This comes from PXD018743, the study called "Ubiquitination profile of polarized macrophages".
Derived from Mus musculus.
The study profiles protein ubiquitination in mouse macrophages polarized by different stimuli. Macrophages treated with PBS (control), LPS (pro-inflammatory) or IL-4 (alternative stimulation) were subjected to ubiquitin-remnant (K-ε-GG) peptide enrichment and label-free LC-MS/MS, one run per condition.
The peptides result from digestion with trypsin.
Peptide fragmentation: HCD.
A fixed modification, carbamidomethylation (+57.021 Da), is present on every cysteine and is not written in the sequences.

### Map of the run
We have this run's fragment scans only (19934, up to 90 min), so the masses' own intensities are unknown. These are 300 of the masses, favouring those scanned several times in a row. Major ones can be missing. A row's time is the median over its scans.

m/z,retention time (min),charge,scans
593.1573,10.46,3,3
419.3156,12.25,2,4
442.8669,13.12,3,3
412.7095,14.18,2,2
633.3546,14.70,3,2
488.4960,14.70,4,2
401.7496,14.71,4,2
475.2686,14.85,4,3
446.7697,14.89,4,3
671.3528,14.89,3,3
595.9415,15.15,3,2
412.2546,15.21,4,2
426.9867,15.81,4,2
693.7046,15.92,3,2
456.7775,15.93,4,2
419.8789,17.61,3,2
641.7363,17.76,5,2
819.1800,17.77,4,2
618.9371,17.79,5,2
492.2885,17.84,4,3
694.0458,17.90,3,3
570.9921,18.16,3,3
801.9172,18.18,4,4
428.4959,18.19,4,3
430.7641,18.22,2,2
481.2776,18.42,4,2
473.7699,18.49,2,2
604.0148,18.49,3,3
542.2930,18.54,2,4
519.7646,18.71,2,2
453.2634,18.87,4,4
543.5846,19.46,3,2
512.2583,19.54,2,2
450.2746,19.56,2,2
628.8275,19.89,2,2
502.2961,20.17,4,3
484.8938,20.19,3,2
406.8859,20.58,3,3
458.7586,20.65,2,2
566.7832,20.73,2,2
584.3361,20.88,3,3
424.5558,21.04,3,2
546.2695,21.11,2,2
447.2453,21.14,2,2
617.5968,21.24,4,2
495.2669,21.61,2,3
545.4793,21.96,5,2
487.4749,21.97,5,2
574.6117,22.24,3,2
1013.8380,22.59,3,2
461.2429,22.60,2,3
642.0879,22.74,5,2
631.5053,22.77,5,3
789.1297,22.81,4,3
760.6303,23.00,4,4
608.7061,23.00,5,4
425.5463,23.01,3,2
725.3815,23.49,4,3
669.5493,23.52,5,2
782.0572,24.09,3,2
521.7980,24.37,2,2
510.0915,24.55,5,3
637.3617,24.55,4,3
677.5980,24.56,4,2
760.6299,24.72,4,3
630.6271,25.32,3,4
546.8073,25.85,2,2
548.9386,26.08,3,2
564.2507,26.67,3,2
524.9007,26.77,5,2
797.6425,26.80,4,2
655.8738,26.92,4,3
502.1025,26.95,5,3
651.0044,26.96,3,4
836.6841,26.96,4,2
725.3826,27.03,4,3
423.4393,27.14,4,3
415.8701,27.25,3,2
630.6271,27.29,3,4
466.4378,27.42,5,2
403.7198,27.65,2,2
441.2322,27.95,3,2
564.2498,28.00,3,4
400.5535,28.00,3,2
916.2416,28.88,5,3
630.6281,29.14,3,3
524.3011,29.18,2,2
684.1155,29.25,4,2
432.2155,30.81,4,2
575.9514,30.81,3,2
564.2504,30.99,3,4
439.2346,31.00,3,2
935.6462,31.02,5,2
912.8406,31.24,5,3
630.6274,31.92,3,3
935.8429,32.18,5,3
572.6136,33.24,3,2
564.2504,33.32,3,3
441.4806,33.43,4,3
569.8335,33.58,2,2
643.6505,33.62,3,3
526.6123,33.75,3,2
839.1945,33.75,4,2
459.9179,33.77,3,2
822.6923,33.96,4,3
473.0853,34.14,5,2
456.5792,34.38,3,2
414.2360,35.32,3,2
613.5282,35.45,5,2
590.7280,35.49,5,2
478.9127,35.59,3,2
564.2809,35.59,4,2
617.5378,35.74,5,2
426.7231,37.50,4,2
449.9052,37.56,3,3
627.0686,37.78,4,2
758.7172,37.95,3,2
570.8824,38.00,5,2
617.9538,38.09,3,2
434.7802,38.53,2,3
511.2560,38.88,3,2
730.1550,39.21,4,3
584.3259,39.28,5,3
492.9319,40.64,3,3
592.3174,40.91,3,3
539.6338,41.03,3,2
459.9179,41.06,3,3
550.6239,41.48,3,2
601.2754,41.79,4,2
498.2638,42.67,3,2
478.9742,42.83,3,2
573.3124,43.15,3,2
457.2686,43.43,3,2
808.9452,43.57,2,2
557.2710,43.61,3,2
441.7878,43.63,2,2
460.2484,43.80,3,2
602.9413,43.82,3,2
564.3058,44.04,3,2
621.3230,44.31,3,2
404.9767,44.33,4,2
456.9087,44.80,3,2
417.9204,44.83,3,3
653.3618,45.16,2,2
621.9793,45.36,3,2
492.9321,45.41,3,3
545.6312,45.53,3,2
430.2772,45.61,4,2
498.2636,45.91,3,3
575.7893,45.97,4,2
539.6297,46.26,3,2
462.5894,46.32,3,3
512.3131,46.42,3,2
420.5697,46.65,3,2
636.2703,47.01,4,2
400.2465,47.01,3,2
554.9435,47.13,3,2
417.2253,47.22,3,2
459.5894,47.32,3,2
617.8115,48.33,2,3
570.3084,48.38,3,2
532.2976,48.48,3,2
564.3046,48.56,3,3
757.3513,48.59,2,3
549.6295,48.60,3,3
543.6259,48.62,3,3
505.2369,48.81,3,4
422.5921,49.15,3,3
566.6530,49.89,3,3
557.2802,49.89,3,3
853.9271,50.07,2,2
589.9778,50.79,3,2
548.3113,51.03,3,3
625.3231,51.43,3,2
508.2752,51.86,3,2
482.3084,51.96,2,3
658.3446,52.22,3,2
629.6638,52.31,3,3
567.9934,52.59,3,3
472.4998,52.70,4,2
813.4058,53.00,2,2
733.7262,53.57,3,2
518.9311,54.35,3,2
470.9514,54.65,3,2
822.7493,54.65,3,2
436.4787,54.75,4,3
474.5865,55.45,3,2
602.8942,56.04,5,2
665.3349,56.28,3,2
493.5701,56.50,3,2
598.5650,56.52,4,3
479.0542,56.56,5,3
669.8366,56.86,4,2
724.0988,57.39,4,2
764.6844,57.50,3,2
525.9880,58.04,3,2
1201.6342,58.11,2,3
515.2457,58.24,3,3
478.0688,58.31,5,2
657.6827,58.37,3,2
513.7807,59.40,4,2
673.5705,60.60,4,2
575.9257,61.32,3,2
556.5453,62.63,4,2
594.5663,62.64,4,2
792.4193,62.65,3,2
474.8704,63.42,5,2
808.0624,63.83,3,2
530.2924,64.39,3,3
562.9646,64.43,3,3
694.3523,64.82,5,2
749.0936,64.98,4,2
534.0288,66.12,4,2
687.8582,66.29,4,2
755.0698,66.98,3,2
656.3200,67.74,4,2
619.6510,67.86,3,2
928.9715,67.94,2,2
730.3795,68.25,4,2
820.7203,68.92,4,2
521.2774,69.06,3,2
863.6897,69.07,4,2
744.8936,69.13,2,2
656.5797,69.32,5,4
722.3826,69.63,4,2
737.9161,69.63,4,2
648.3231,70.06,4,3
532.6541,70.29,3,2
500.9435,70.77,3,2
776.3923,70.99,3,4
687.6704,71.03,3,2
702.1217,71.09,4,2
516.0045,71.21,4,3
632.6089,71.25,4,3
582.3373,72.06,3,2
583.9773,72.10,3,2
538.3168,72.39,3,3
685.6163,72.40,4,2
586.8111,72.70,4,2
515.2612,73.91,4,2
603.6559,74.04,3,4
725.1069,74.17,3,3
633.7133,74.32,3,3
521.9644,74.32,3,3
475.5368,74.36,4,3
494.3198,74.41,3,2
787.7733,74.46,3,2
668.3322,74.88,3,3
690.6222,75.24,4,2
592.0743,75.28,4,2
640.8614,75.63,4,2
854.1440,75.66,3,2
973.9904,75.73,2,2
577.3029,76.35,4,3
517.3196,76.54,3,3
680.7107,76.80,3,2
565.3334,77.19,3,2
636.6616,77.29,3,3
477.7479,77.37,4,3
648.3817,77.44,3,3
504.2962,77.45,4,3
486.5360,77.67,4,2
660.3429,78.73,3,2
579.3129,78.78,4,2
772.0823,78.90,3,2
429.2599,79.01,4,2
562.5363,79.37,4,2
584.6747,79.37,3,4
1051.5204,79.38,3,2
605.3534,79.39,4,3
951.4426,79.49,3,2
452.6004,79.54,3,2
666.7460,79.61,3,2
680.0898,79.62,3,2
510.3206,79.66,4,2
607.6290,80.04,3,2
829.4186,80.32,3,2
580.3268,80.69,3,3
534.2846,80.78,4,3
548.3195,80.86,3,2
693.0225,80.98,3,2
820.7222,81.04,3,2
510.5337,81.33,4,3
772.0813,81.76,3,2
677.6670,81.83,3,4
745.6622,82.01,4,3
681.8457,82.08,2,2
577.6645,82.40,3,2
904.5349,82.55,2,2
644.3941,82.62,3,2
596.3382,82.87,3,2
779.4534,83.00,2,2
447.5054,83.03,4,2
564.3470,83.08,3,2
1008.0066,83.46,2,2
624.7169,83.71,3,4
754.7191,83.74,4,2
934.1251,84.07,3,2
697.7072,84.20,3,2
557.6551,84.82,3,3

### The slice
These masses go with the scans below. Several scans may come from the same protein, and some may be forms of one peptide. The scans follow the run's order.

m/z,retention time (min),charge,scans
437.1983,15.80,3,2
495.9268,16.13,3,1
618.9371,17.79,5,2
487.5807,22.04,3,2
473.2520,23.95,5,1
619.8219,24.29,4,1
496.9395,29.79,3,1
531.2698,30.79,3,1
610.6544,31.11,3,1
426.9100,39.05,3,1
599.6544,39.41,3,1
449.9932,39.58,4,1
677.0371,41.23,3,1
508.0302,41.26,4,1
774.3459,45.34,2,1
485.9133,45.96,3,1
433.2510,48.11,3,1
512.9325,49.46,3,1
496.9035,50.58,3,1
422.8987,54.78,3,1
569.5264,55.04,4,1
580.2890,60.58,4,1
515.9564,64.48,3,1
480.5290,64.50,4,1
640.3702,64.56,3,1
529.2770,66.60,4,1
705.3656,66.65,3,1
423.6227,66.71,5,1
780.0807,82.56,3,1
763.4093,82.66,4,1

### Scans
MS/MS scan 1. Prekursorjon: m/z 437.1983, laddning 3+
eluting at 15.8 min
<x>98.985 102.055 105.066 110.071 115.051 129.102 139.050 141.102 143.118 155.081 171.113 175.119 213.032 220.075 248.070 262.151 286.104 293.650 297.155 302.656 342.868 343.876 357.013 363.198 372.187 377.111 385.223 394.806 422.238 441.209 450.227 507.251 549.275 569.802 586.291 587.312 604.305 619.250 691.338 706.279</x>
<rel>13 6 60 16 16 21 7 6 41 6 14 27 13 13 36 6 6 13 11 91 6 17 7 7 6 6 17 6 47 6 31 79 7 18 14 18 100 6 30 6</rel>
Fragment matches: 175.119: y1; 262.151: y2; 363.198: y3; 450.227: y4; 507.251: y5; 604.305: y6; 302.656: y6++; 691.338: y7; 248.070: b2; 377.111: b3; 619.250: b4; 706.279: b5; 586.291: y6-H2O; 293.650: y6-H2O++; 220.075: a2; 155.081: internal-PG; 372.187: internal-EK(gg); 102.055: imm E
Candidates:
  SCEK(gg)SPGSTSR (prob. 99%)

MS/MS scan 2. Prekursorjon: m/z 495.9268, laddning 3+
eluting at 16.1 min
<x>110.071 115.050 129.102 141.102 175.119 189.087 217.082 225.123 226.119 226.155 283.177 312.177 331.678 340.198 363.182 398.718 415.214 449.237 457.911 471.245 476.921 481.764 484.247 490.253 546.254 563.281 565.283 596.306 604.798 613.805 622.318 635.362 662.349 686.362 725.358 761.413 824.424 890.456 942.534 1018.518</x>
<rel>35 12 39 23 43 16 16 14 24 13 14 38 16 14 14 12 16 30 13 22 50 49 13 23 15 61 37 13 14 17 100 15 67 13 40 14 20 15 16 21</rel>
Fragment matches: 175.119: y1; 312.177: y2; 449.237: y3; 225.123: y3++; 563.281: y4; 662.349: y5; 331.678: y5++; 761.413: y6; 890.456: y7; 1018.518: y8; 622.318: y10++; 415.214: y10+++; 340.198: b2; 725.358: b5; 363.182: b5++; 824.424: b6; 546.254: y4-NH3; 565.283: y9-NH3++; 613.805: y10-NH3++; 226.119: b3-NH3++; 490.253: prec-NH3+++; 110.071: imm H
Candidates:
  K(gg)PQQEVVNHHR (prob. 99%)

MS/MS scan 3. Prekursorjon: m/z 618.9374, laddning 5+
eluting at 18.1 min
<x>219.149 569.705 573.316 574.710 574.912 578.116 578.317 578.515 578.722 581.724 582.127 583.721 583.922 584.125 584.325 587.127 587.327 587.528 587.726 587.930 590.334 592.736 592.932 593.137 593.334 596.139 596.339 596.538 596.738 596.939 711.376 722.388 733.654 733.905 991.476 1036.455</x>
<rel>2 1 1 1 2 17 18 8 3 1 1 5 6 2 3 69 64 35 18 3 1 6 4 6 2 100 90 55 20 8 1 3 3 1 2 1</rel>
Fragment matches: no assignments
Candidates: no reliable match

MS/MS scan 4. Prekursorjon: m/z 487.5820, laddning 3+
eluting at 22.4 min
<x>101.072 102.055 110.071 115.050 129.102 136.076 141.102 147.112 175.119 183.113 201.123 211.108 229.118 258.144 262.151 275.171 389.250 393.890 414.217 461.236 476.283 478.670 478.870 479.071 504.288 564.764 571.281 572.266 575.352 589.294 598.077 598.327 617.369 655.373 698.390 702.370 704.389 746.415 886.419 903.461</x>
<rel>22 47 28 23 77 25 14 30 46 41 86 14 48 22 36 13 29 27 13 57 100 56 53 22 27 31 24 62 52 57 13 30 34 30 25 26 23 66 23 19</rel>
Fragment matches: 147.112: y1; 275.171: y2; 461.236: y4; 589.294: y5; 702.370: y6; 903.461: y8; 229.118: b2; 129.102: y1-H2O; 258.144: y2-NH3; 571.281: y5-H2O; 572.266: y5-NH3; 886.419: y8-NH3; 211.108: b2-H2O; 201.123: a2; 101.072: imm Q; 102.055: imm E
Candidates:
  IDSK(gg)NSLQGEQK (prob. 99%)

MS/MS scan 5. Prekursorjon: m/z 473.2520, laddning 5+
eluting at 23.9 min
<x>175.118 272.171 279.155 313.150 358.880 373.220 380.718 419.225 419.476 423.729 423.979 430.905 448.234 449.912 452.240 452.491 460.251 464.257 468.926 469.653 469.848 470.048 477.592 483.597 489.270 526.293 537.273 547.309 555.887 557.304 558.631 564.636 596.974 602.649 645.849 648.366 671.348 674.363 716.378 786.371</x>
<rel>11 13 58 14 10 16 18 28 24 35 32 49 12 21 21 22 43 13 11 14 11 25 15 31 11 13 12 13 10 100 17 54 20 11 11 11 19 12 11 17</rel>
Fragment matches: 175.118: y1; 272.171: y2; 373.220: y3; 460.251: y4; 557.304: y5; 279.155: y5++; 671.348: y6; 786.371: y7; 358.880: b10+++; 645.849: b12++; 430.905: b12+++; 674.363: b13++; 449.912: b13+++; 483.597: b14+++; 526.293: b15+++; 564.636: b16+++; 602.649: b17+++; 380.718: b7-NH3++; 716.378: b14-NH3++; 469.653: prec-H2O^5; 469.848: prec-NH3^5; 470.048: prec-NH3^5 13C
Candidates:
  RRPGRPGPLSTDGTKDNPSTPR (prob. 99%)

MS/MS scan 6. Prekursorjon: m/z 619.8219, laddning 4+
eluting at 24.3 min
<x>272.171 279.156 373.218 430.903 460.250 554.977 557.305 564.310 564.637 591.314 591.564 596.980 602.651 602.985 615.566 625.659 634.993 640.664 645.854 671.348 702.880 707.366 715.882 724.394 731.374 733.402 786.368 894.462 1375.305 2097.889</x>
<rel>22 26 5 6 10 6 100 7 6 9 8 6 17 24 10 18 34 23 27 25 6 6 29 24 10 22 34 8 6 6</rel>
Compared with scan 5, the neutral mass is about 114.03 Da heavier. The peaks in common include that scan's b12+++, y2, y3, y4, y5, y5++, y6 and y7. Moved by the same mass, divided by the ion's charge: that scan's b15+++ to 564.310, b16+++ to 602.651, b17+++ to 640.664.
Fragment matches: 272.171: y2; 373.218: y3; 460.250: y4; 557.305: y5; 279.156: y5++; 671.348: y6; 786.368: y7; 645.854: b12++; 430.903: b12+++; 564.310: b15+++; 602.651: b16+++; 640.664: b17+++; 715.882: b14-H2O++; 894.462: b16-H2O++; 615.566: prec-NH3++++; 602.985: b16+++ 13C
Candidates:
  RRPGRPGPLSTDGTK(gg)DNPSTPR (prob. 90%)

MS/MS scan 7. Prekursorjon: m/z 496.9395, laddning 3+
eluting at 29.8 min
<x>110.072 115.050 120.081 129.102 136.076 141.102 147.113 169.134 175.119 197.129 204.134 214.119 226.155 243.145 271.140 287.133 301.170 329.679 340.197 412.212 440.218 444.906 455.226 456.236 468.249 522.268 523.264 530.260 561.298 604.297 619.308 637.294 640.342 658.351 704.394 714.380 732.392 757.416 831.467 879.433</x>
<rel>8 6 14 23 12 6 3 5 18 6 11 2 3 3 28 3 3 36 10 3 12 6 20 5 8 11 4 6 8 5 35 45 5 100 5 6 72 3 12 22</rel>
Fragment matches: 147.113: y1; 204.134: y2; 561.298: y4; 658.351: y5; 329.679: y5++; 757.416: y6; 226.155: b2; 619.308: b5; 732.392: b6; 831.467: b7; 129.102: y1-H2O; 640.342: y5-H2O; 714.380: b6-H2O; 704.394: a6; 169.134: internal-VP-CO; 197.129: internal-VP; 340.197: internal-PK(gg); 455.226: internal-PK(gg)D; 604.297: internal-PETYL; 136.076: imm Y
Candidates:
  KPETYLVPK(gg)DGK (prob. 98%)

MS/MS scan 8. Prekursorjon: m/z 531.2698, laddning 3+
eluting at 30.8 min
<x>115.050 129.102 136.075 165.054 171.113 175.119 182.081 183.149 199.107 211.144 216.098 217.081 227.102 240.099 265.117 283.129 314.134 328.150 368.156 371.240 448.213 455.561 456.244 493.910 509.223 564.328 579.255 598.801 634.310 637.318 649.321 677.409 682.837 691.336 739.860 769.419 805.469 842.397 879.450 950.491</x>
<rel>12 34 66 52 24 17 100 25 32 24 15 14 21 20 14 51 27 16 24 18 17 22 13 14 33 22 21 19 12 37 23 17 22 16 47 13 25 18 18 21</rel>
Fragment matches: 182.081: y1; 283.129: y2; 509.223: y4; 637.318: y5; 879.450: y6; 950.491: y7; 691.336: y11++; 739.860: y12++; 211.144: b2; 265.117: y2-H2O; 183.149: a2; 171.113: internal-PT-CO; 199.107: internal-PT; 216.098: internal-SQ; 217.081: internal-TD; 227.102: internal-PE; 314.134: internal-PTD; 328.150: internal-PET; 371.240: internal-K(gg)K; 456.244: internal-KPET; 136.075: imm Y
Candidates:
  LPTDSQAK(gg)KPETY (prob. 95%)
  LPTDSQAKK(gg)PETY (prob. 5%)
Same sequence; the site is what is uncertain.

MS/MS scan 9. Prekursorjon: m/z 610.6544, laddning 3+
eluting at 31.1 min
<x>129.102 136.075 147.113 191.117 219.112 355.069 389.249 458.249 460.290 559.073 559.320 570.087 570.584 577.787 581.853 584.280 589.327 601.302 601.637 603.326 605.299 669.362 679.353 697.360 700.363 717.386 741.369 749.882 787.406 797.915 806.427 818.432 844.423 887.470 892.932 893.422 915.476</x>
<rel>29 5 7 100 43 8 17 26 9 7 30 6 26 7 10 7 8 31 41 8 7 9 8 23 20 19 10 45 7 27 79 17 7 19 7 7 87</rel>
Fragment matches: 147.113: y1; 389.249: y2; 460.290: y3; 589.327: y4; 717.386: y5; 818.432: y6; 458.249: y7++; 749.882: y12++; 806.427: y13++; 219.112: b2; 603.326: b5; 787.406: b7; 915.476: b8; 129.102: y1-H2O; 700.363: y5-NH3; 741.369: y12-NH3++; 797.915: y13-NH3++; 191.117: a2; 887.470: a8
Candidates:
  AFLDRPSQPTQEAK(gg)K (prob. 99%)

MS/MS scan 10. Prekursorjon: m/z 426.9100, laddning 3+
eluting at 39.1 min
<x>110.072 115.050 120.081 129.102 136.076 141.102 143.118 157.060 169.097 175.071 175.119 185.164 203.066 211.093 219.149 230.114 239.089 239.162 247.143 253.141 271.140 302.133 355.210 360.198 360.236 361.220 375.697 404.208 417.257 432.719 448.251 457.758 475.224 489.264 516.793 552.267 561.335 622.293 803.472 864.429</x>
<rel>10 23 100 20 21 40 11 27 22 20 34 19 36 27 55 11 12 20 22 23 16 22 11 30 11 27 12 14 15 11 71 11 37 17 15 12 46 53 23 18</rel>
Fragment matches: 175.119: y1; 361.220: y3; 448.251: y4; 561.335: y5; 803.472: y6; 516.793: y8++; 247.143: b2; 457.758: y7-NH3++; 219.149: a2; 120.081: imm F
Candidates:
  VFTQK(gg)LSSVR (prob. 99%)

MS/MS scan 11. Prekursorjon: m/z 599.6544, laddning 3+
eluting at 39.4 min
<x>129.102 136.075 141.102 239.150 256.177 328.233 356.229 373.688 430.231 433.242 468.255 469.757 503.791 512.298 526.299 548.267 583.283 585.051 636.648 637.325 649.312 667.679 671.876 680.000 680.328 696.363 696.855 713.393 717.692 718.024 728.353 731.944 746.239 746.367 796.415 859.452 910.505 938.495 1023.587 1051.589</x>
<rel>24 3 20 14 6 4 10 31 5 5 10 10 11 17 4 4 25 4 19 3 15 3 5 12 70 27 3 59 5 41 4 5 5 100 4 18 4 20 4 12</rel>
Fragment matches: 433.242: y4; 548.267: y5; 649.312: y6; 746.367: y7; 373.688: y7++; 859.452: y8; 430.231: y8++; 256.177: b2; 468.255: b4; 583.283: b5; 696.363: b6; 938.495: b7; 469.757: b7++; 1051.589: b8; 526.299: b8++; 129.102: y1-H2O; 728.353: y7-H2O; 239.150: b2-NH3; 910.505: a7; 328.233: internal-LK(gg)-CO; 356.229: internal-LK(gg); 796.415: internal-PDDLK(gg)L
Candidates:
  VRPDDLK(gg)LPTDSQAK (prob. 99%)

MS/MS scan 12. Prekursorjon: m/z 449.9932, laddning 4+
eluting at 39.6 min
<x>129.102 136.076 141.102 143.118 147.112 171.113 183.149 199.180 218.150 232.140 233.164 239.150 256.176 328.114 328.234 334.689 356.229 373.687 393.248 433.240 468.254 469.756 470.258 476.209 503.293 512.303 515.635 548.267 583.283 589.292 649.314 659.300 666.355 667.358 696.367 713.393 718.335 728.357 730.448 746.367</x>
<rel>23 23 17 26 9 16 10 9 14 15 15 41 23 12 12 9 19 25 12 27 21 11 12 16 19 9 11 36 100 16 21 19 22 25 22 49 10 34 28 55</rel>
Same neutral mass as scan 11, in a different charge state and at about the same time. The peaks in common include that scan's b5, b6, b7++, y4, y5, y6, y7 and y7++.
Fragment matches: 147.112: y1; 218.150: y2; 433.240: y4; 548.267: y5; 649.314: y6; 746.367: y7; 373.687: y7++; 256.176: b2; 468.254: b4; 583.283: b5; 696.367: b6; 469.756: b7++; 129.102: y1-H2O; 728.357: y7-H2O; 239.150: b2-NH3; 328.114: internal-PDD; 328.234: internal-LK(gg)-CO; 356.229: internal-LK(gg); 470.258: b7++ 13C
Candidates:
  VRPDDLK(gg)LPTDSQAK (prob. 99%)

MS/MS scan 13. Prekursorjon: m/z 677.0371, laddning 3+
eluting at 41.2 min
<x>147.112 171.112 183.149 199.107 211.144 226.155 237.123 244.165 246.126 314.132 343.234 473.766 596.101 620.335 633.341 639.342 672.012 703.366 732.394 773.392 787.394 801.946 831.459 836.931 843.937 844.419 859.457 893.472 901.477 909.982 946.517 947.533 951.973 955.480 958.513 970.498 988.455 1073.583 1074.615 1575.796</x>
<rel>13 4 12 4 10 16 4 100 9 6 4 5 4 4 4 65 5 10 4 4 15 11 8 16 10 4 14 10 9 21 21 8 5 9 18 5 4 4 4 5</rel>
Compared with scan 8, this peptide measures about 437.30 Da heavier. Recurring here: that scan's b2. Moved by the same mass, divided by the ion's charge: scan 8's y4 to 946.517 (y8 here), y5 to 1074.615 (y9 here), y11++ to 909.982 (y15++ here), y12++ to 958.513 (y16++ here).
Fragment matches: 147.112: y1; 244.165: y2; 343.234: y3; 946.517: y8; 473.766: y8++; 1074.615: y9; 801.946: y13++; 859.457: y14++; 909.982: y15++; 958.513: y16++; 639.342: y16+++; 211.144: b2; 955.480: b8; 787.394: b13++; 843.937: b14++; 893.472: b15++; 226.155: y2-H2O; 831.459: y7-H2O; 901.477: y15-NH3++; 183.149: a2; 171.112: internal-PT-CO; 199.107: internal-PT; 314.132: internal-PTD; 703.366: internal-PETYLV
Candidates:
  LPTDSQAK(gg)KPETYLVPK (prob. 98%)

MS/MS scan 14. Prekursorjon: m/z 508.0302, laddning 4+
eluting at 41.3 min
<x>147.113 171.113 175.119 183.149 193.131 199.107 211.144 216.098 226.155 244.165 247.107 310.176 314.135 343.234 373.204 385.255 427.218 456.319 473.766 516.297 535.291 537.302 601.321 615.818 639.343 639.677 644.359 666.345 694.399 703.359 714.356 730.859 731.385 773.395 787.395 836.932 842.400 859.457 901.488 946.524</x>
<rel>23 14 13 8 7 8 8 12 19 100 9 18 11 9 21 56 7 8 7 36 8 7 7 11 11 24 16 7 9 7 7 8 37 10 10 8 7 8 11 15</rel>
The same neutral mass as scan 13, at another charge and at about the same time. Recurring here: scan 13's b13++, y1, y2, y3, y8, y8++, y14++ and y16+++.
Fragment matches: 147.113: y1; 244.165: y2; 343.234: y3; 456.319: y4; 946.524: y8; 473.766: y8++; 694.399: y11++; 859.457: y14++; 639.343: y16+++; 211.144: b2; 427.218: b4; 787.395: b13++; 226.155: y2-H2O; 193.131: b2-H2O; 183.149: a2; 314.135: internal-PTD; 639.677: y16+++ 13C
Candidates:
  LPTDSQAK(gg)KPETYLVPK (prob. 65%)
  LPTDSQAKK(gg)PETYLVPK (prob. 35%)
Same sequence; the site is what is uncertain.

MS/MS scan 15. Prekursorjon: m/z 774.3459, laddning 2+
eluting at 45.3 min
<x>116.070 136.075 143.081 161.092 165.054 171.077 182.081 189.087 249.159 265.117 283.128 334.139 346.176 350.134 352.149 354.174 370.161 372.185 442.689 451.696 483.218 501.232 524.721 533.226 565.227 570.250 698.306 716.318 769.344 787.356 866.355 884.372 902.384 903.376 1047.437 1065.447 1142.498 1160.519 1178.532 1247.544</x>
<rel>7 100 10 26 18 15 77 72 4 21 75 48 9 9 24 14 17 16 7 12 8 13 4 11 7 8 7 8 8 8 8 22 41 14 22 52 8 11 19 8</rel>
Fragment matches: no assignments
Candidates: unidentified

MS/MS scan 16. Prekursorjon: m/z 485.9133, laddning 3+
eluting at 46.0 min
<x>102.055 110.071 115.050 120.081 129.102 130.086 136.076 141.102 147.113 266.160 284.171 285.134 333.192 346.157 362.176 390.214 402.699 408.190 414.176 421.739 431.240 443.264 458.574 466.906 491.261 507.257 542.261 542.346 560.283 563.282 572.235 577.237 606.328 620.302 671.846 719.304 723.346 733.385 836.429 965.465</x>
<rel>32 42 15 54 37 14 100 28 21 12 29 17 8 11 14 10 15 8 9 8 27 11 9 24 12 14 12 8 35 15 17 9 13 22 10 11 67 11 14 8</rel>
Fragment matches: 147.113: y1; 284.171: y2; 431.240: y3; 560.283: y4; 723.346: y5; 362.176: y5++; 836.429: y6; 965.465: y7; 390.214: b2; 491.261: b3; 620.302: b4; 733.385: b5; 129.102: y1-H2O; 130.086: y1-NH3; 266.160: y2-H2O; 285.134: internal-FH; 414.176: internal-EFH; 577.237: internal-YEFH; 102.055: imm E; 110.071: imm H; 120.081: imm F; 136.076: imm Y
Candidates:
  K(gg)FTEIYEFHK (prob. 99%)

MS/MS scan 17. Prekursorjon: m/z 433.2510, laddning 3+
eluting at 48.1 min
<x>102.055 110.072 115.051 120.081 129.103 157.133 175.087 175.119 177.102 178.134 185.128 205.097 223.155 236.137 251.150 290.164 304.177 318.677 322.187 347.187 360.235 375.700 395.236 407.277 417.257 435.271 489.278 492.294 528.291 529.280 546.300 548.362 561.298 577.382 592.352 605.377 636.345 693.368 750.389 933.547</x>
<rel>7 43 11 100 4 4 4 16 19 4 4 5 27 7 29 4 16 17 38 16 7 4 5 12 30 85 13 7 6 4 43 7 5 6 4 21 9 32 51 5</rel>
Fragment matches: 175.119: y1; 417.257: y2; 546.300: y3; 693.368: y4; 347.187: y4++; 750.389: y5; 375.700: y5++; 251.150: b2; 322.187: b3; 435.271: b4; 605.377: b6; 528.291: y3-H2O; 304.177: b3-H2O; 223.155: a2; 407.277: a4; 577.382: a6; 157.133: internal-IA-CO; 177.102: internal-GF-CO; 185.128: internal-IA; 205.097: internal-GF; 102.055: imm E; 110.072: imm H; 120.081: imm F
Candidates:
  HIALLGFEK(gg)R (prob. 99%)

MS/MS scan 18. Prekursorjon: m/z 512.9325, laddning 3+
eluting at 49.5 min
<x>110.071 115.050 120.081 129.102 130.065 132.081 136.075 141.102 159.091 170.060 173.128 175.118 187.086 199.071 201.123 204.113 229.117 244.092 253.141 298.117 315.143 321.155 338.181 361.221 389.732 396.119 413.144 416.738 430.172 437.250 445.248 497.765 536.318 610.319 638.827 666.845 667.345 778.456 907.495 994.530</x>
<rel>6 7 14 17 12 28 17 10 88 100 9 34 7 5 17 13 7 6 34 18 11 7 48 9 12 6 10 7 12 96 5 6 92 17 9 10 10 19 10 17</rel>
Fragment matches: 175.118: y1; 338.181: y2; 437.250: y3; 536.318: y4; 778.456: y5; 389.732: y5++; 907.495: y6; 994.530: y7; 497.765: y7++; 315.143: b2; 430.172: b3; 321.155: y2-NH3; 445.248: y6-H2O++; 666.845: y10-H2O++; 667.345: y10-NH3++; 298.117: b2-NH3; 413.144: b3-NH3; 173.128: internal-LS-CO; 201.123: internal-LS; 229.117: internal-DL; 244.092: internal-QD; 136.075: imm Y; 159.091: imm W
Candidates:
  WQDLSEK(gg)VVYR (prob. 99%)

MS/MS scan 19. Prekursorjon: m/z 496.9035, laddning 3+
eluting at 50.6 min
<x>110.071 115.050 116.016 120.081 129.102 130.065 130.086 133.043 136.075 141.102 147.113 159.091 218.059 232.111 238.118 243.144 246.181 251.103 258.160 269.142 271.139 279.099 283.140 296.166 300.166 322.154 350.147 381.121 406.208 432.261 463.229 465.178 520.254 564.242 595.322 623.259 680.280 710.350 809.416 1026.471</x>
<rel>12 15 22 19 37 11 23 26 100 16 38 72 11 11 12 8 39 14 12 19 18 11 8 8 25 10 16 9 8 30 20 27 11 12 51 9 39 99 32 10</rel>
Fragment matches: 147.113: y1; 246.181: y2; 432.261: y3; 595.322: y4; 710.350: y5; 809.416: y6; 1026.471: y8; 300.166: b2; 463.229: b3; 520.254: b4; 680.280: b5; 129.102: y1-H2O; 130.086: y1-NH3; 283.140: b2-NH3; 218.059: internal-GC; 251.103: internal-DY-CO; 279.099: internal-DY; 322.154: internal-YW-CO; 350.147: internal-YW; 381.121: internal-YGC; 406.208: internal-K(gg)Y; 465.178: internal-DYW; 564.242: internal-VDYW; 623.259: internal-K(gg)YGC; 133.043: imm C(cam); 136.075: imm Y; 159.091: imm W
Candidates:
  GK(gg)YGCVDYWVK (prob. 99%)

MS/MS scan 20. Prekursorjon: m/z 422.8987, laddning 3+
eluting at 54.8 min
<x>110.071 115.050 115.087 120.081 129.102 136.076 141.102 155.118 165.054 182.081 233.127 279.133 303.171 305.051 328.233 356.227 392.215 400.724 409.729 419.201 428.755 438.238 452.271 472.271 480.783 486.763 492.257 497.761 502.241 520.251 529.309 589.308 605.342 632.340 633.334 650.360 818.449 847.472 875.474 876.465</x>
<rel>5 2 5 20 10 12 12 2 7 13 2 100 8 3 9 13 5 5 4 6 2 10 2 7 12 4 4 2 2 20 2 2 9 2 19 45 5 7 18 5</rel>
Fragment matches: no assignments
Candidates: no peptide assigned

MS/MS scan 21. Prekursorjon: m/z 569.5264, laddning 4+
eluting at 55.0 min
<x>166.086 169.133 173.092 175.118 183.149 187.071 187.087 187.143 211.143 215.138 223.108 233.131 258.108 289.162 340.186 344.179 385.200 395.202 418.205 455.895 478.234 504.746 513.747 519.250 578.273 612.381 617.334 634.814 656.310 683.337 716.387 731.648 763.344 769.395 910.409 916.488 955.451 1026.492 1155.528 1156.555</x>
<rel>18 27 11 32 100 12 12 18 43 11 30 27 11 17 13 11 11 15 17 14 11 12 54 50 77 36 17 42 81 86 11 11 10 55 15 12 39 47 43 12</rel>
Fragment matches: 175.118: y1; 289.162: y2; 418.205: y3; 519.250: y4; 656.310: y5; 769.395: y6; 385.200: y6++; 955.451: y8; 478.234: y8++; 1026.492: y9; 513.747: y9++; 1155.528: y10; 578.273: y10++; 634.814: y11++; 683.337: y12++; 455.895: y12+++; 763.344: b5; 910.409: b6; 504.746: y9-H2O++; 233.131: a2; 183.149: internal-PI-CO; 187.071: internal-GE; 211.143: internal-PI; 258.108: internal-EAG; 340.186: internal-PIE
Candidates:
  M(ox)LK(gg)EMFPIEAGEIHTENR (prob. 60%)
  MLK(gg)EM(ox)FPIEAGEIHTENR (prob. 35%)
Same sequence; the site is what is uncertain.

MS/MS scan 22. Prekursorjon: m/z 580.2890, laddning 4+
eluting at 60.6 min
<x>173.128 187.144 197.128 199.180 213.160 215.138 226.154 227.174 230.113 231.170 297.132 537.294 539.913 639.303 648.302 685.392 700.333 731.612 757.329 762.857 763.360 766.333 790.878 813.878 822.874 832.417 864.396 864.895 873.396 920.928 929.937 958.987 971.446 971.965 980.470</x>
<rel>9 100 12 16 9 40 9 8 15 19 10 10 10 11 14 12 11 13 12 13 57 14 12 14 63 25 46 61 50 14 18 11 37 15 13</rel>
Fragment matches: 231.170: y2; 766.333: b12++; 822.874: b13++; 873.396: b14++; 929.937: b15++; 980.470: b16++; 213.160: y2-H2O; 757.329: b12-H2O++; 864.396: b14-H2O++; 920.928: b15-H2O++; 187.144: internal-TI-CO; 197.128: internal-TI-H2O; 215.138: internal-TI; 230.113: internal-TQ; 864.895: b14-H2O++ 13C
Candidates:
  TM(ox)DRFDDHK(gg)GPTITLTQIV (prob. 90%)

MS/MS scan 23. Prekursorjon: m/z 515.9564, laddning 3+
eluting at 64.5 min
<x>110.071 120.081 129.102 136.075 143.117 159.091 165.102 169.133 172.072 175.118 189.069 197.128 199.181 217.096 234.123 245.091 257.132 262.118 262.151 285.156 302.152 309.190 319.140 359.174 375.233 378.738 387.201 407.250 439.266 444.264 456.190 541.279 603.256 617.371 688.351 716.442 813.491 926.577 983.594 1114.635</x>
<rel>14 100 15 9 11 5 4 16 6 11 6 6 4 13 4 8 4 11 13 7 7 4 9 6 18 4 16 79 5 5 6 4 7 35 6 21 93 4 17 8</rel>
Fragment matches: 175.118: y1; 262.151: y2; 375.233: y3; 617.371: y4; 309.190: y4++; 716.442: y5; 813.491: y6; 407.250: y6++; 926.577: y7; 983.594: y8; 1114.635: y9; 262.118: b2; 319.140: b3; 245.091: b2-NH3; 603.256: b6-NH3; 234.123: a2; 169.133: internal-PV-CO; 172.072: internal-NG; 189.069: internal-MG; 197.128: internal-PV; 285.156: internal-NGL; 302.152: internal-GLM; 359.174: internal-GLMG; 439.266: internal-PVK(gg); 120.081: imm F
Candidates:
  FNGLMGLPVK(gg)ISR (prob. 99%)

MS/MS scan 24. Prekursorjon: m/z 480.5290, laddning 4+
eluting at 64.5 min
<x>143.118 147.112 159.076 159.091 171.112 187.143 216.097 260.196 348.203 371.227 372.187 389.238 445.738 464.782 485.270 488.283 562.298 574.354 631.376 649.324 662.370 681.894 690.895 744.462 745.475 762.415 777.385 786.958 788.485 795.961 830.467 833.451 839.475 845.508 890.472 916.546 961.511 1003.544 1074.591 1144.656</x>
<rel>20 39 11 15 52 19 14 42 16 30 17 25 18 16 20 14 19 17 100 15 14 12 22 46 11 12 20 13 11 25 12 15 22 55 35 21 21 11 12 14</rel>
Fragment matches: 147.112: y1; 260.196: y2; 389.238: y3; 631.376: y4; 744.462: y5; 845.508: y6; 916.546: y7; 1144.656: y9; 690.895: y11++; 795.961: y13++; 839.475: y14++; 171.112: b2; 890.472: b9; 445.738: b9++; 1074.591: b11; 371.227: y3-H2O; 681.894: y11-H2O++; 786.958: y13-H2O++; 143.118: a2; 159.076: internal-AS; 216.097: internal-GAS; 348.203: internal-PLH; 372.187: internal-K(gg)E; 485.270: internal-LK(gg)E; 562.298: internal-PLHVD
Candidates:
  LGASPLHVDLATLK(gg)ELK (prob. 99%)

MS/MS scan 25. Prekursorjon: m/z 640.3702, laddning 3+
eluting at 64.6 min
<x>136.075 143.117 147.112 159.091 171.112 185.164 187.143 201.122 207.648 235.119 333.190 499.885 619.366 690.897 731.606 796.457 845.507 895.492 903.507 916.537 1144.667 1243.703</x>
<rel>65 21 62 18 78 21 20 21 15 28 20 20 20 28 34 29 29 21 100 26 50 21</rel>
The same neutral mass as scan 24, at another charge and at about the same time. Recurring here: scan 24's b2, y1, y6, y7, y9 and y11++.
Fragment matches: 147.112: y1; 845.507: y6; 916.537: y7; 1144.667: y9; 1243.703: y10; 690.897: y11++; 903.507: y16++; 171.112: b2; 143.117: a2
Candidates:
  LGASPLHVDLATLK(gg)ELK (prob. 95%)

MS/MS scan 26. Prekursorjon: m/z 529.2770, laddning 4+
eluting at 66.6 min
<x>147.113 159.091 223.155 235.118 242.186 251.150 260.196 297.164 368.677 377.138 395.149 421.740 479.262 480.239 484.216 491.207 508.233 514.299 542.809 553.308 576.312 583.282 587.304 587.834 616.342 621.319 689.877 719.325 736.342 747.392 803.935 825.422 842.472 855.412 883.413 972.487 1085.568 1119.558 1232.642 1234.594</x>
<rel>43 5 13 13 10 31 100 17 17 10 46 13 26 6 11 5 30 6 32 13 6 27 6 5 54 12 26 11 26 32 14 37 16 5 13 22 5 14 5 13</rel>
Fragment matches: 147.113: y1; 260.196: y2; 587.304: y5; 842.472: y7; 421.740: y7++; 542.809: y8++; 616.342: y9++; 689.877: y10++; 747.392: y11++; 803.935: y12++; 395.149: b3; 508.233: b4; 621.319: b5; 736.342: b6; 368.677: b6++; 883.413: b7; 242.186: y2-H2O; 377.138: b3-H2O; 480.239: a4; 855.412: a7; 223.155: internal-HL-CO; 235.118: internal-PH; 251.150: internal-HL; 479.262: internal-HLLD; 484.216: internal-RPDD; 576.312: internal-PHLLD
Candidates:
  CPHLLDFFK(gg)VRPDDLK (prob. 99%)

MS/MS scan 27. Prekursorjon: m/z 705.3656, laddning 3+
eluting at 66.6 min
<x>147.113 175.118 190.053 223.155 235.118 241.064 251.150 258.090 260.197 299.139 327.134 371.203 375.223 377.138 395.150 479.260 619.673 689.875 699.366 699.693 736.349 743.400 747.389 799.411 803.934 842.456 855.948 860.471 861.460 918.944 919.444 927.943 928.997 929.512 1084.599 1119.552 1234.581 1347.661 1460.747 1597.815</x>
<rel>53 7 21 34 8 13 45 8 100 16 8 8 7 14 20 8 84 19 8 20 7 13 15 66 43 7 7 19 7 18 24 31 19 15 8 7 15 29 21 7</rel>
Same neutral mass as scan 26, at another charge and at about the same time. Recurring here: that scan's b3, b6, y1, y2, y10++, y11++ and y12++.
Fragment matches: 147.113: y1; 260.197: y2; 375.223: y3; 743.400: y6; 1084.599: y8; 689.875: y10++; 747.389: y11++; 803.934: y12++; 860.471: y13++; 928.997: y14++; 619.673: y14+++; 258.090: b2; 395.150: b3; 736.349: b6; 927.943: b14++; 377.138: b3-H2O; 918.944: b14-H2O++; 919.444: b14-NH3++; 699.366: prec-H2O+++; 699.693: prec-NH3+++; 223.155: internal-HL-CO; 235.118: internal-PH; 251.150: internal-HL; 479.260: internal-HLLD
Candidates:
  CPHLLDFFK(gg)VRPDDLK (prob. 99%)

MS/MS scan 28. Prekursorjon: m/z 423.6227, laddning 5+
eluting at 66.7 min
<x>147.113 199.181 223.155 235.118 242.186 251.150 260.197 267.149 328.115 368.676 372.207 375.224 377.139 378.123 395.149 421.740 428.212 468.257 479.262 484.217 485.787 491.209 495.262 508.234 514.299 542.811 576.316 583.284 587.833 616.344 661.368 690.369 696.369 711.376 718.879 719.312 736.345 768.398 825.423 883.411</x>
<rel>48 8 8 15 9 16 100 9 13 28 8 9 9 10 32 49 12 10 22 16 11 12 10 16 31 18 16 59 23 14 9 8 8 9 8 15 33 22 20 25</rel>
Same neutral mass as scan 26, in a different charge state and at about the same time. Shared peaks include that scan's b6, b6++, b7, y1, y2, y7++, y8++ and y9++.
Fragment matches: 147.113: y1; 260.197: y2; 375.224: y3; 372.207: y6++; 421.740: y7++; 542.811: y8++; 616.344: y9++; 395.149: b3; 508.234: b4; 736.345: b6; 368.676: b6++; 883.411: b7; 242.186: y2-H2O; 377.139: b3-H2O; 223.155: internal-HL-CO; 235.118: internal-PH; 251.150: internal-HL; 328.115: internal-PDD; 468.257: internal-VRPD; 479.262: internal-HLLD; 484.217: internal-RPDD; 576.316: internal-PHLLD
Candidates:
  CPHLLDFFK(gg)VRPDDLK (prob. 99%)

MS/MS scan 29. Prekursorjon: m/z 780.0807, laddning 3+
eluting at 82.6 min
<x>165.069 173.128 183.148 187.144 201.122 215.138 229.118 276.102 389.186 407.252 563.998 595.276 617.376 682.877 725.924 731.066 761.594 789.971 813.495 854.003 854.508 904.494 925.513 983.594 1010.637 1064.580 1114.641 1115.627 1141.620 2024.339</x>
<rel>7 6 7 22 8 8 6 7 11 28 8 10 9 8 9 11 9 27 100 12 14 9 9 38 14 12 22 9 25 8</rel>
Against scan 23, the neutral mass is about 792.37 Da heavier. The peaks in common include that scan's y4, y6, y6++, y8 and y9.
Fragment matches: 617.376: y4; 813.495: y6; 407.252: y6++; 983.594: y8; 1114.641: y9; 173.128: internal-IS-CO; 187.144: internal-TL-CO; 201.122: internal-IS; 215.138: internal-TL
Candidates:
  QGTLTEYFNGLMGLPVK(gg)ISR (prob. 60%)

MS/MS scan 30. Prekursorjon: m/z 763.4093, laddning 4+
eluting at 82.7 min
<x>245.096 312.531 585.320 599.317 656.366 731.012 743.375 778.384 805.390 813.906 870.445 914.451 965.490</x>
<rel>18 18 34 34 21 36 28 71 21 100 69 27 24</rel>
Fragment matches: no assignments
Candidates: unassigned

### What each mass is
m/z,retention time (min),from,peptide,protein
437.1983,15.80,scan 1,SCEK(gg)SPGSTSR,Setx
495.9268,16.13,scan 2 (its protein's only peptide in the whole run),K(gg)PQQEVVNHHR,Tnip3 (rests on one peptide)
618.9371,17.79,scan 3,not assigned,-
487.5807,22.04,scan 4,IDSK(gg)NSLQGEQK,Setx
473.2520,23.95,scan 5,RRPGRPGPLSTDGTKDNPSTPR,Ncf1
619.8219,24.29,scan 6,RRPGRPGPLSTDGTK(gg)DNPSTPR,Ncf1
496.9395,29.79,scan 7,KPETYLVPK(gg)DGK,Ncf1
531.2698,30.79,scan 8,LPTDSQAK(gg)KPETY (site uncertain),Ncf1
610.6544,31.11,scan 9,AFLDRPSQPTQEAK(gg)K,Txnip
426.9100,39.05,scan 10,VFTQK(gg)LSSVR,Txnip
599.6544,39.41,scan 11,VRPDDLK(gg)LPTDSQAK,Ncf1
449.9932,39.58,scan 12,VRPDDLK(gg)LPTDSQAK,Ncf1
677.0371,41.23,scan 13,LPTDSQAK(gg)KPETYLVPK,Ncf1
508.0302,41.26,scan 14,LPTDSQAK(gg)KPETYLVPK (site uncertain),Ncf1
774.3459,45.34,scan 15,not assigned,-
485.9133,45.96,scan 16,K(gg)FTEIYEFHK,Ncf1
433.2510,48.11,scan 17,HIALLGFEK(gg)R,Ncf1
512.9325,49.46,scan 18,WQDLSEK(gg)VVYR,Ncf1
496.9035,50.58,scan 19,GK(gg)YGCVDYWVK,Txnip
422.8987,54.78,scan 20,not assigned,-
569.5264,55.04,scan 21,M(ox)LK(gg)EMFPIEAGEIHTENR (site uncertain),Ncf1
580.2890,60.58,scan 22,TM(ox)DRFDDHK(gg)GPTITLTQIV,Atp6ap1
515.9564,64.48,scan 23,FNGLMGLPVK(gg)ISR,Ncf1
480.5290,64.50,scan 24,LGASPLHVDLATLK(gg)ELK,Atp6ap1
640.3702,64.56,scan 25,LGASPLHVDLATLK(gg)ELK,Atp6ap1
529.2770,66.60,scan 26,CPHLLDFFK(gg)VRPDDLK,Ncf1
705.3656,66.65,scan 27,CPHLLDFFK(gg)VRPDDLK,Ncf1
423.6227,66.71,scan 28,CPHLLDFFK(gg)VRPDDLK,Ncf1
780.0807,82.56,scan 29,QGTLTEYFNGLMGLPVK(gg)ISR (uncertain),"Ncf1, if the peptide is right"
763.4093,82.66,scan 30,not assigned,-

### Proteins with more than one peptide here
- Scans 1 and 4: 2 peptides of Probable helicase senataxin (Setx, A2AKX3). These scans cover residues 503-513 and 1085-1096 of its 2646 residues.
- Scans 5, 6, 7, 8, 11, 12, 13, 14, 16, 17, 18, 21, 23, 26, 27 and 28: 11 peptides of Neutrophil cytosol factor 1 (Ncf1, Q09014). These scans cover residues 8-17, 32-70, 98-146 and 337-358 of its 390 residues. Scan 29 may belong here too.
- Scans 9, 10 and 19: 3 peptides of Thioredoxin-interacting protein (Txnip, Q8BG60). These scans cover residues 117-142 and 230-239 of its 397 residues.
- Scans 22, 24 and 25: 2 peptides of V-type proton ATPase subunit S1 (Atp6ap1, Q9R1Q9). These scans cover residues 146-162 and 445-463 of its 463 residues.